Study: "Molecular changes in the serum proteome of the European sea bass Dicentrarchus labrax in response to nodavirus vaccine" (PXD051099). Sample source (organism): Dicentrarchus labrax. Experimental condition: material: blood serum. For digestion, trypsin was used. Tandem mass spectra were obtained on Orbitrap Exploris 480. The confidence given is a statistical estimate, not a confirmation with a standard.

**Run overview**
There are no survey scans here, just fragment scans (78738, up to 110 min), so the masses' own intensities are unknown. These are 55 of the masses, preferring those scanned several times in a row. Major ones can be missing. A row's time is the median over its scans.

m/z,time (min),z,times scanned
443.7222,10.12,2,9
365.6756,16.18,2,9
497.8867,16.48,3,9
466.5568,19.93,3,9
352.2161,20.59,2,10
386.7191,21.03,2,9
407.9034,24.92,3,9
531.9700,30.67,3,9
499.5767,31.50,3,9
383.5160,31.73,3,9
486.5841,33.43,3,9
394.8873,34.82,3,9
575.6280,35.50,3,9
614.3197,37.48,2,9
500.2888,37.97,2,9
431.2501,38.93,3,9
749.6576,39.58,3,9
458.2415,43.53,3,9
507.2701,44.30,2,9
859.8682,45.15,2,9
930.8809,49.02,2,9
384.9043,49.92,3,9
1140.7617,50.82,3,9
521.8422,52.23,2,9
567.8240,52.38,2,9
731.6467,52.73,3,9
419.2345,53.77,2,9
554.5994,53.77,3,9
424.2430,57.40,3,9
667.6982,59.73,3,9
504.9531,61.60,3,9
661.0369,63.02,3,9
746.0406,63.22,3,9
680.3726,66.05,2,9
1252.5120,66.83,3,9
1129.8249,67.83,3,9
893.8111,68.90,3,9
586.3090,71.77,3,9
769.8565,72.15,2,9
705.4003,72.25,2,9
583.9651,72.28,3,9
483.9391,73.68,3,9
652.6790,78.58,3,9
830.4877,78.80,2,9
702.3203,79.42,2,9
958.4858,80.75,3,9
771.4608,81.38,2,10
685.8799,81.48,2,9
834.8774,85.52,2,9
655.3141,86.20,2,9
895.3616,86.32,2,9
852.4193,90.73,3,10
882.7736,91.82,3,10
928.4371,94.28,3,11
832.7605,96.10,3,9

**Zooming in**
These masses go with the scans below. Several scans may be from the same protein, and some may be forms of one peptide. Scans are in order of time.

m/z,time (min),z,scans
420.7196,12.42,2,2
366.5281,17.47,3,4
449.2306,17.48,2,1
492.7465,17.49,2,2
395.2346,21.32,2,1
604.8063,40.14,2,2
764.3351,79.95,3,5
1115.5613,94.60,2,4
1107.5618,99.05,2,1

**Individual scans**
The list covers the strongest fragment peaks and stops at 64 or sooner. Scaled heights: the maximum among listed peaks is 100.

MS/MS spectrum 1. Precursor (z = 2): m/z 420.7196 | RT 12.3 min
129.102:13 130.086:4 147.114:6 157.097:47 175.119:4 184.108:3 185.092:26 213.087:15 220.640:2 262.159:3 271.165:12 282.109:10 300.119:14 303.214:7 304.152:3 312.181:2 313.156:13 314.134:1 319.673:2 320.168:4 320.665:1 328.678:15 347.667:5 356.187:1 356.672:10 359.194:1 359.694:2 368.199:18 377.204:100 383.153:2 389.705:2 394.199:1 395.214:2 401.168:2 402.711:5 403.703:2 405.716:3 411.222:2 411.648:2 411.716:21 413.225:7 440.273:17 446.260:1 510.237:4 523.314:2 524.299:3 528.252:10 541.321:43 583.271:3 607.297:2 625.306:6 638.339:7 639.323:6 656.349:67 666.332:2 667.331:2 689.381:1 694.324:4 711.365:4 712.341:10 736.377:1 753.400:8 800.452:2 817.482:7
Labelled peaks:
m/z 147.114: y1+ +K
m/z 303.214: y2+ +R
m/z 440.273: y3+ +H
m/z 541.321: y4+ +T
m/z 271.165: y4++
m/z 656.349: y5+ +D
m/z 328.678: y5++
m/z 753.400: y6+ +P
m/z 377.204: y6++
m/z 185.092: b2+ +SP
m/z 300.119: b3+ +D
m/z 401.168: b4+ +T
m/z 694.324: b6+ +HR
m/z 347.667: b6++
m/z 129.102: y1-H2O+
m/z 130.086: y1-NH3+
m/z 523.314: y4-H2O+
m/z 524.299: y4-NH3+
m/z 262.159: y4-H2O++
m/z 638.339: y5-H2O+
m/z 639.323: y5-NH3+
m/z 319.673: y5-H2O++
m/z 320.168: y5-NH3++
m/z 736.377: y6-NH3+
m/z 368.199: y6-H2O++
m/z 282.109: b3-H2O+
m/z 383.153: b4-H2O+
m/z 157.097: a2+
m/z 666.332: a6+
m/z 411.716: prec-H2O++
m/z 213.087: internal PD
m/z 314.134: internal PDT
m/z 395.214: internal THR
m/z 607.297: internal PDTHR
Hits:
* SPDTHRK (confident, 99%)

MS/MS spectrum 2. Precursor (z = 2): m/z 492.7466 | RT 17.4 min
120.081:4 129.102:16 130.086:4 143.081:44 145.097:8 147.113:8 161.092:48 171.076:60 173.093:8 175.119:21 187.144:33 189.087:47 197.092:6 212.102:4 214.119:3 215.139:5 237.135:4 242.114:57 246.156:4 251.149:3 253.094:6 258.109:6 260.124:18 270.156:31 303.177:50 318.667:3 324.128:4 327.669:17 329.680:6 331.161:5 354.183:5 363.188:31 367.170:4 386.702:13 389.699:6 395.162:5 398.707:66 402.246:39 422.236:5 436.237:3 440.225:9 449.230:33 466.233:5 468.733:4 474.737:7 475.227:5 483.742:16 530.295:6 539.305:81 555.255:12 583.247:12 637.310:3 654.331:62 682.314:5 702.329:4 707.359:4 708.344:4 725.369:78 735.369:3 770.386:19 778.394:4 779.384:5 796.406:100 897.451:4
Labelled peaks:
m/z 175.119: y1+ +R
m/z 246.156: y2+ +A
m/z 303.177: y3+ +G
m/z 402.246: y4+ +V
m/z 539.305: y5+ +H
m/z 270.156: y5++
m/z 654.331: y6+ +D
m/z 327.669: y6++
m/z 725.369: y7+ +A
m/z 363.188: y7++
m/z 796.406: y8+ +A
m/z 398.707: y8++
m/z 897.451: y9+ +T
m/z 449.230: y9++
m/z 189.087: b2+ +ST
m/z 260.124: b3+ +A
m/z 331.161: b4+ +A
m/z 583.247: b6+ +DH
m/z 682.314: b7+ +V
m/z 637.310: y6-NH3+
m/z 318.667: y6-H2O++
m/z 707.359: y7-H2O+
m/z 708.344: y7-NH3+
m/z 354.183: y7-H2O++
m/z 778.394: y8-H2O+
m/z 779.384: y8-NH3+
m/z 389.699: y8-H2O++
m/z 440.225: y9-H2O++
m/z 171.076: b2-H2O+
m/z 242.114: b3-H2O+
m/z 161.092: a2+
m/z 555.255: a6+
m/z 483.742: prec-H2O++
m/z 143.081: internal AA
m/z 145.097: internal TA-CO
m/z 173.093: internal TA
m/z 237.135: internal HV
m/z 253.094: internal DH
m/z 258.109: internal AAD
m/z 324.128: internal ADH
Hits:
* STAADHVGAR (confident, 99%)

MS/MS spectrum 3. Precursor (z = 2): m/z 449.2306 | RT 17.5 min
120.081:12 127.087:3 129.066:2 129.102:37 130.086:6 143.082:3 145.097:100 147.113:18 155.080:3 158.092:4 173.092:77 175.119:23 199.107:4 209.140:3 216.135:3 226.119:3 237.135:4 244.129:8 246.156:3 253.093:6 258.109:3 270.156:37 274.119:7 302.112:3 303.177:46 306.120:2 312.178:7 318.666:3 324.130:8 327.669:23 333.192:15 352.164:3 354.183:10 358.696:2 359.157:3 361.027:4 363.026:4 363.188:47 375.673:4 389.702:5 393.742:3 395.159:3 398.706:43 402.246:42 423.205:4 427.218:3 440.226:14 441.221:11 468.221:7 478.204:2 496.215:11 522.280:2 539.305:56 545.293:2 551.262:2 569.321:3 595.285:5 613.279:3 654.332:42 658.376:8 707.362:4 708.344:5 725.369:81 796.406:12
Compared with scan 2, the neutral mass is about 87.03 Da lighter. Shared peaks include scan 2's y5+, y5++, y6+, y6++, y7+, y7++, y8+ and y8++. Moved by the same mass: that scan's b3+ to 173.092 (b2+ here), b4+ to 244.129 (b3+ here), b6+ to 496.215 (b5+ here), b7+ to 595.285 (b6+ here).
Labelled peaks:
m/z 175.119: y1+ +R
m/z 246.156: y2+ +A
m/z 303.177: y3+ +G
m/z 402.246: y4+ +V
m/z 539.305: y5+ +H
m/z 270.156: y5++
m/z 654.332: y6+ +D
m/z 327.669: y6++
m/z 725.369: y7+ +A
m/z 363.188: y7++
m/z 796.406: y8+ +A
m/z 398.706: y8++
m/z 173.092: b2+ +TA
m/z 244.129: b3+ +A
m/z 359.157: b4+ +D
m/z 496.215: b5+ +H
m/z 595.285: b6+ +V
m/z 158.092: y1-NH3+
m/z 522.280: y5-NH3+
m/z 318.666: y6-H2O++
m/z 707.362: y7-H2O+
m/z 708.344: y7-NH3+
m/z 354.183: y7-H2O++
m/z 389.702: y8-H2O++
m/z 155.080: b2-H2O+
m/z 226.119: b3-H2O+
m/z 478.204: b5-H2O+
m/z 145.097: a2+
m/z 216.135: a3+
m/z 468.221: a5+
m/z 440.226: prec-H2O++
m/z 129.066: internal GA
m/z 143.082: internal AA
m/z 209.140: internal HV-CO
m/z 237.135: internal HV
m/z 253.093: internal DH
m/z 258.109: internal AAD
m/z 324.130: internal ADH
m/z 352.164: internal DHV
Hits:
* TAADHVGAR (confident, 99%)

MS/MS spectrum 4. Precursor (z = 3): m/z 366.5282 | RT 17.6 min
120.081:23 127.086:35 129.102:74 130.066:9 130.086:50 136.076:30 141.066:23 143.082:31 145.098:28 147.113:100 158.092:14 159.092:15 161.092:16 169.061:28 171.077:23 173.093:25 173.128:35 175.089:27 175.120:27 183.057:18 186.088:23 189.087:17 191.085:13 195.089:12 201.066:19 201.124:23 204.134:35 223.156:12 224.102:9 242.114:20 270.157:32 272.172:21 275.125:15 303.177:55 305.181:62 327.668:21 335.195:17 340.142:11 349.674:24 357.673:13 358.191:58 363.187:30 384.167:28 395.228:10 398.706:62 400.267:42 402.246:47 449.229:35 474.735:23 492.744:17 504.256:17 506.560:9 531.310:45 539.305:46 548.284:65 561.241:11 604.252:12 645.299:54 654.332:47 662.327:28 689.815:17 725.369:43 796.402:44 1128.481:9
Against scan 2, this peptide measures about 113.08 Da heavier. Shared peaks include that scan's y5++, y6+, y6++, y7+, y7++, y8+, y8++ and y9++.
Labelled peaks:
m/z 175.120: y1+ +R
m/z 303.177: y3+ +GA
m/z 402.246: y4+ +V
m/z 539.305: y5+ +H
m/z 270.157: y5++
m/z 654.332: y6+ +D
m/z 327.668: y6++
m/z 725.369: y7+ +A
m/z 363.187: y7++
m/z 796.402: y8+ +A
m/z 398.706: y8++
m/z 449.229: y9++ +T
m/z 492.744: y10++ +S
m/z 201.124: b2+ +LS
m/z 158.092: y1-NH3+
m/z 173.128: a2+
Hits:
* LSTAADHVGAR (confident, 99%)

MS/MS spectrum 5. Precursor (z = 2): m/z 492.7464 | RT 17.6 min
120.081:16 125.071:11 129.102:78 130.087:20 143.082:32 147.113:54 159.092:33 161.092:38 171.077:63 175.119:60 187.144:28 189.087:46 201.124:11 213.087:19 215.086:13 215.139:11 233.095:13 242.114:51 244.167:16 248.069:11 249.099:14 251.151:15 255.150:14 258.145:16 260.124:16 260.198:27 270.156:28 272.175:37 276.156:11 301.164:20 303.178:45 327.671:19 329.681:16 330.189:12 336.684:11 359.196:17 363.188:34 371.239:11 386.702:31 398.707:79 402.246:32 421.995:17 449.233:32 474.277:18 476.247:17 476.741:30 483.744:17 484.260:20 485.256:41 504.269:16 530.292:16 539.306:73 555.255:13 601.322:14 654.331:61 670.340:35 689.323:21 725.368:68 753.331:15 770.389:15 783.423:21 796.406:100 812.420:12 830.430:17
Same precursor as scan 2 and at about the same time. Shared peaks include scan 2's y5++, y6+, y6++, y7+, y7++, y8+, y8++ and y9++.
Labelled peaks:
m/z 175.119: y1+ +R
m/z 303.178: y3+ +GA
m/z 402.246: y4+ +V
m/z 539.306: y5+ +H
m/z 270.156: y5++
m/z 654.331: y6+ +D
m/z 327.671: y6++
m/z 725.368: y7+ +A
m/z 363.188: y7++
m/z 796.406: y8+ +A
m/z 398.707: y8++
m/z 449.233: y9++ +T
m/z 189.087: b2+ +ST
m/z 260.124: b3+ +A
m/z 171.077: b2-H2O+
m/z 242.114: b3-H2O+
m/z 161.092: a2+
m/z 483.744: prec-H2O++
m/z 143.082: internal AA
Hits:
* STAADHVGAR (confident, 99%)

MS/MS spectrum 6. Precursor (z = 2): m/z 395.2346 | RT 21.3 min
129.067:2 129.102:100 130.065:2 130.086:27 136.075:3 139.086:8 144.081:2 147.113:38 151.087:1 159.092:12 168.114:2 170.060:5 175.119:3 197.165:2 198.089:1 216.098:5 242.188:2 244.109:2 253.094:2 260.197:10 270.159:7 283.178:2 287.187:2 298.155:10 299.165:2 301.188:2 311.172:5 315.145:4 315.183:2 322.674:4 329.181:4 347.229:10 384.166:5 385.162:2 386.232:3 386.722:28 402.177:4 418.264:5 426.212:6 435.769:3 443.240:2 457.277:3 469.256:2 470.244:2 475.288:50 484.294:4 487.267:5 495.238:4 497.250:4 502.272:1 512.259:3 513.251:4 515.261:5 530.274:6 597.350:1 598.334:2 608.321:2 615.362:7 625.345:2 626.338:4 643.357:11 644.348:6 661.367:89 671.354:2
Labelled peaks:
m/z 147.113: y1+ +K
m/z 260.197: y2+ +L
m/z 347.229: y3+ +S
m/z 418.264: y4+ +A
m/z 475.288: y5+ +G
m/z 661.367: y6+ +W
m/z 315.183: b2+ +KW
m/z 443.240: b4+ +GA
m/z 530.274: b5+ +S
m/z 643.357: b6+ +L
m/z 129.102: y1-H2O+
m/z 130.086: y1-NH3+
m/z 242.188: y2-H2O+
m/z 457.277: y5-H2O+
m/z 322.674: y6-NH3++
m/z 298.155: b2-NH3+
m/z 426.212: b4-NH3+
m/z 512.259: b5-H2O+
m/z 513.251: b5-NH3+
m/z 625.345: b6-H2O+
m/z 287.187: a2+
m/z 615.362: a6+
m/z 386.232: prec-H2O++
m/z 386.722: prec-NH3++
m/z 129.067: internal GA
m/z 198.089: internal GAS-H2O
m/z 216.098: internal GAS
m/z 244.109: internal WG
m/z 315.145: internal WGA
m/z 329.181: internal GASL
m/z 402.177: internal WGAS
m/z 159.092: W immonium
Hits:
* KWGASLK (confident, 99%)

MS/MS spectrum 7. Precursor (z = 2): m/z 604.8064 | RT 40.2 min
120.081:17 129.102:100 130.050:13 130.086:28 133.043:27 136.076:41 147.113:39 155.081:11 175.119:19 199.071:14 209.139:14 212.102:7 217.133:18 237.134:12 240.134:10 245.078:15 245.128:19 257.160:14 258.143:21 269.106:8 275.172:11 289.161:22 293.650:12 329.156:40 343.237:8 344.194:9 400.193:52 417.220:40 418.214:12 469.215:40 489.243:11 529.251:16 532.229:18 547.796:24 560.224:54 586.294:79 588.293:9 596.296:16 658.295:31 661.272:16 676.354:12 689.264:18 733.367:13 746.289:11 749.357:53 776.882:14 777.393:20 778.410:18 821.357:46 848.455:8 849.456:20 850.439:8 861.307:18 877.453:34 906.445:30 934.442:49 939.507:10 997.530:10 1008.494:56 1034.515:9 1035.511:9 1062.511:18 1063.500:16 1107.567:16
Labelled peaks:
m/z 147.113: y1+ +K
m/z 275.172: y2+ +Q
m/z 529.251: b4+
m/z 658.295: b5+ +E
m/z 821.357: b6+ +Y
m/z 934.442: b7+ +L
m/z 129.102: y1-H2O+
m/z 130.086: y1-NH3+
m/z 257.160: y2-H2O+
m/z 258.143: y2-NH3+
m/z 906.445: a7+
m/z 596.296: prec-NH3++
m/z 136.076: Y immonium
Hits:
* RAWDEYLQK (confident, 99%)

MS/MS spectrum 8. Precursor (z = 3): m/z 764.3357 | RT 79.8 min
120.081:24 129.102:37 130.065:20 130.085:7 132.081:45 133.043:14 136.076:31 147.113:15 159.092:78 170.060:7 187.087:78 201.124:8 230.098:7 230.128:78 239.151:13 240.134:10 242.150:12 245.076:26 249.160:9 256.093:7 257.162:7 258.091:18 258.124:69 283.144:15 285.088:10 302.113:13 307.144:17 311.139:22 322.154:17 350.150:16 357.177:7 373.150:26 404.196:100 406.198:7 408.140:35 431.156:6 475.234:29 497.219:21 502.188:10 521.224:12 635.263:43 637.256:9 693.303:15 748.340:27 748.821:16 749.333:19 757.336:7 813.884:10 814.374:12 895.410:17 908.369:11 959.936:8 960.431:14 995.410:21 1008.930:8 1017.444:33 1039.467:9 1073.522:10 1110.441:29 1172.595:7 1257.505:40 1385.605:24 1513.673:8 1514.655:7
Labelled peaks:
m/z 147.113: y1+ +K
m/z 307.144: y2+ +C[Carbamidomethyl]
m/z 404.196: y3+ +P
m/z 475.234: y4+ +A
m/z 635.263: y5+ +C[Carbamidomethyl]
m/z 748.340: y6+ +I
m/z 908.369: y7+ +C[Carbamidomethyl]
m/z 995.410: y8+ +S
m/z 1110.441: y9+ +D
m/z 1257.505: y10+ +F
m/z 1385.605: y11+ +K
m/z 693.303: y11++
m/z 1513.673: y12+ +Q
m/z 757.336: y12++
m/z 813.884: y13++ +L
m/z 895.410: y14++ +Y
m/z 959.936: y15++ +E
m/z 1017.444: y16++ +D
m/z 258.124: b2+ +AW
m/z 373.150: b3+ +D
m/z 502.188: b4+ +E
m/z 129.102: y1-H2O+
m/z 130.085: y1-NH3+
m/z 748.821: y12-NH3++
m/z 1008.930: y16-NH3++
m/z 230.128: a2+
m/z 230.098: internal PC[Carbamidomethyl]-CO
m/z 242.150: internal LQ
m/z 245.076: internal DE
m/z 257.162: internal QK
m/z 258.091: internal PC[Carbamidomethyl]
m/z 302.113: internal WD
m/z 406.198: internal EYL
m/z 408.140: internal DEY
m/z 431.156: internal WDE
m/z 521.224: internal DEYL
m/z 120.081: F immonium
m/z 133.043: C(cam) immonium
m/z 136.076: Y immonium
m/z 159.092: W immonium
m/z 960.431: y15++ 13C
Hits:
* AWDEYLQKFDSC[Carbamidomethyl]IC[Carbamidomethyl]APC[Carbamidomethyl]K (confident, 99%)

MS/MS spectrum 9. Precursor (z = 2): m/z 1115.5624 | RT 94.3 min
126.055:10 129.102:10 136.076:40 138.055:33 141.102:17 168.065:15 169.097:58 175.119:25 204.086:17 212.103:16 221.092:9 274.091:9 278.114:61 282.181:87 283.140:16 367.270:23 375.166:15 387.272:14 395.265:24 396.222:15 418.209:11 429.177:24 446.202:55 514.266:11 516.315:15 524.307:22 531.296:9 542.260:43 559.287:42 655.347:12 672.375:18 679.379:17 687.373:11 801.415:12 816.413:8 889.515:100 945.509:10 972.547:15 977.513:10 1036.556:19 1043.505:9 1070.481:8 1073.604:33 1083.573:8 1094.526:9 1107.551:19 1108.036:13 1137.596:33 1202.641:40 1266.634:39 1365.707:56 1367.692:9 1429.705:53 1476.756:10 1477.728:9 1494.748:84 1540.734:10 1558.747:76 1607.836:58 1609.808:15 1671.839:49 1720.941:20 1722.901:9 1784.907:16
Labelled peaks:
m/z 175.119: y1+ +R
m/z 387.272: y3+ +LV
m/z 516.315: y4+ +E
m/z 679.379: y5+ +Y
m/z 889.515: y7+ +PI
m/z 1036.556: y8+ +M[Oxidation]
m/z 1137.596: y9+ +T
m/z 1266.634: y10+ +E
m/z 1429.705: y11+ +Y
m/z 1558.747: y12+ +E
m/z 1671.839: y13+ +I
m/z 1784.907: y14+ +L
m/z 278.114: b2+ +YN
m/z 375.166: b3+ +P
m/z 446.202: b4+ +A
m/z 559.287: b5+ +L
m/z 672.375: b6+ +I
m/z 801.415: b7+ +E
m/z 972.547: y8-CH4SO+
m/z 1073.604: y9-CH4SO+
m/z 1202.641: y10-CH4SO+
m/z 1365.707: y11-CH4SO+
m/z 1494.748: y12-CH4SO+
m/z 1540.734: y12-H2O+
m/z 1607.836: y13-CH4SO+
m/z 429.177: b4-NH3+
m/z 542.260: b5-NH3+
m/z 655.347: b6-NH3+
m/z 418.209: a4+
m/z 531.296: a5+
m/z 141.102: internal PA-CO
m/z 169.097: internal PA
m/z 212.103: internal NP
m/z 282.181: internal PAL
m/z 283.140: internal NPA
m/z 395.265: internal PALI
m/z 396.222: internal NPAL
m/z 524.307: internal PALIE
m/z 687.373: internal PALIEY
m/z 136.076: Y immonium
Hits:
* YNPALIEYETM[Oxidation]PIYELVR (confident, 99%)

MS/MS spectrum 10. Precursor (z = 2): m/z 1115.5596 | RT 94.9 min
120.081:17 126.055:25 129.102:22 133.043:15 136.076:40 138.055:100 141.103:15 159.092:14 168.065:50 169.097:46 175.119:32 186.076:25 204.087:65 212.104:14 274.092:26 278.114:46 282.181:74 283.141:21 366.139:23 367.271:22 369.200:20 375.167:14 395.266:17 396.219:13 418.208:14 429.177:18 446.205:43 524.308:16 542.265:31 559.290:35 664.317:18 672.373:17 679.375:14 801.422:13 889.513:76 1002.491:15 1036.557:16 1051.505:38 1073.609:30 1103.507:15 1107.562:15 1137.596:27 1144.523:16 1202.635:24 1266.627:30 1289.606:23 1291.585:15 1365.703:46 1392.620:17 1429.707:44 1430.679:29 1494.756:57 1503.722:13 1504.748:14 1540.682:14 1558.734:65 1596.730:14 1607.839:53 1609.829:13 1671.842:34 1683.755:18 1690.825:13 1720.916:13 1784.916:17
Same precursor as scan 9. Shared peaks include scan 9's y7+, y8+, y9+, y10+, y11+, y12+, y13+ and y14+.
Labelled peaks:
m/z 175.119: y1+ +R
m/z 679.375: y5+
m/z 889.513: y7+ +PI
m/z 1036.557: y8+ +M[Oxidation]
m/z 1137.596: y9+ +T
m/z 1266.627: y10+ +E
m/z 1429.707: y11+ +Y
m/z 1558.734: y12+ +E
m/z 1671.842: y13+ +I
m/z 1784.916: y14+ +L
m/z 278.114: b2+ +YN
m/z 375.167: b3+ +P
m/z 446.205: b4+ +A
m/z 559.290: b5+ +L
m/z 672.373: b6+ +I
m/z 801.422: b7+ +E
m/z 1365.703: y11-CH4SO+
m/z 1494.756: y12-CH4SO+
m/z 1607.839: y13-CH4SO+
m/z 1720.916: y14-CH4SO+
m/z 429.177: b4-NH3+
m/z 542.265: b5-NH3+
m/z 418.208: a4+
m/z 282.181: internal PAL
m/z 283.141: internal NPA
m/z 395.266: internal PALI
m/z 524.308: internal PALIE
m/z 136.076: Y immonium
Hits:
* YNPALIEYETM[Oxidation]PIYELVR (confident, 99%)

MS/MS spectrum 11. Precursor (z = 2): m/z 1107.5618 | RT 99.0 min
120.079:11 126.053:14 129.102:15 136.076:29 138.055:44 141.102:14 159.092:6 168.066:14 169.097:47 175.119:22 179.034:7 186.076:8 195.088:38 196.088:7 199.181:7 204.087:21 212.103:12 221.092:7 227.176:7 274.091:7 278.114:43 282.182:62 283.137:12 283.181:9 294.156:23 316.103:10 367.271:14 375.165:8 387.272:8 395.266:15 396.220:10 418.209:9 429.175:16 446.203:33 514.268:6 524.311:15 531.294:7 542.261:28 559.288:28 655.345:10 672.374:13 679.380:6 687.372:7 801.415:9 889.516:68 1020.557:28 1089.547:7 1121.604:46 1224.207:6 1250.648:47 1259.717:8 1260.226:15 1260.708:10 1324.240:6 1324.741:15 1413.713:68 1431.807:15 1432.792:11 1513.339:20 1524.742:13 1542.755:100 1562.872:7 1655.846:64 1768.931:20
Relative to scan 10, the neutral mass is about 16.00 Da lighter. Shared peaks include that scan's b3+, b4+, b5+, b6+, b7+, y1+, y5+ and y7+. Shifted by that mass: that scan's y8+ to 1020.557, y9+ to 1121.604, y10+ to 1250.648, y11+ to 1413.713, y12+ to 1542.755.
Labelled peaks:
m/z 175.119: y1+ +R
m/z 387.272: y3+ +LV
m/z 679.380: y5+ +YE
m/z 889.516: y7+ +PI
m/z 1020.557: y8+ +M
m/z 1121.604: y9+ +T
m/z 1250.648: y10+ +E
m/z 1413.713: y11+ +Y
m/z 1542.755: y12+ +E
m/z 1655.846: y13+ +I
m/z 1768.931: y14+ +L
m/z 278.114: b2+ +YN
m/z 375.165: b3+ +P
m/z 446.203: b4+ +A
m/z 559.288: b5+ +L
m/z 672.374: b6+ +I
m/z 801.415: b7+ +E
m/z 1524.742: y12-H2O+
m/z 429.175: b4-NH3+
m/z 542.261: b5-NH3+
m/z 655.345: b6-NH3+
m/z 418.209: a4+
m/z 531.294: a5+
m/z 141.102: internal PA-CO
m/z 169.097: internal PA
m/z 199.181: internal LI-CO
m/z 212.103: internal NP
m/z 227.176: internal LI
m/z 282.182: internal PAL
m/z 395.266: internal PALI
m/z 524.311: internal PALIE
m/z 687.372: internal PALIEY
m/z 136.076: Y immonium
Hits:
* YNPALIEYETMPIYELVR (confident, 99%)

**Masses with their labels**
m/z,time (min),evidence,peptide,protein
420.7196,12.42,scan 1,SPDTHRK,MACPF domain-containing protein (A0A8C4EN75)
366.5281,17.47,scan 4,LSTAADHVGAR,MACPF domain-containing protein (A0A8C4EN75)
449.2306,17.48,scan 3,TAADHVGAR,MACPF domain-containing protein (A0A8C4EN75)
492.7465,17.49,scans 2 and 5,STAADHVGAR,MACPF domain-containing protein (A0A8C4EN75)
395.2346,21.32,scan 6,KWGASLK,MACPF domain-containing protein (A0A8C4EN75)
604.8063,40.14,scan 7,RAWDEYLQK,MACPF domain-containing protein (A0A8C4EN75)
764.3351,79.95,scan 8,AWDEYLQKFDSC[Carbamidomethyl]IC[Carbamidomethyl]APC[Carbamidomethyl]K,MACPF domain-containing protein (A0A8C4EN75)
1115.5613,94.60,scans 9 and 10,YNPALIEYETM[Oxidation]PIYELVR,MACPF domain-containing protein (A0A8C4EN75)
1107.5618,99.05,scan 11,YNPALIEYETMPIYELVR,MACPF domain-containing protein (A0A8C4EN75)

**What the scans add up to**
- Scans 1, 2, 3, 4, 5, 6, 7, 8, 9, 10 and 11: 8 peptides of MACPF domain-containing protein (A0A8C4EN75). These scans cover residues 398-439 and 445-463 of its 544 residues.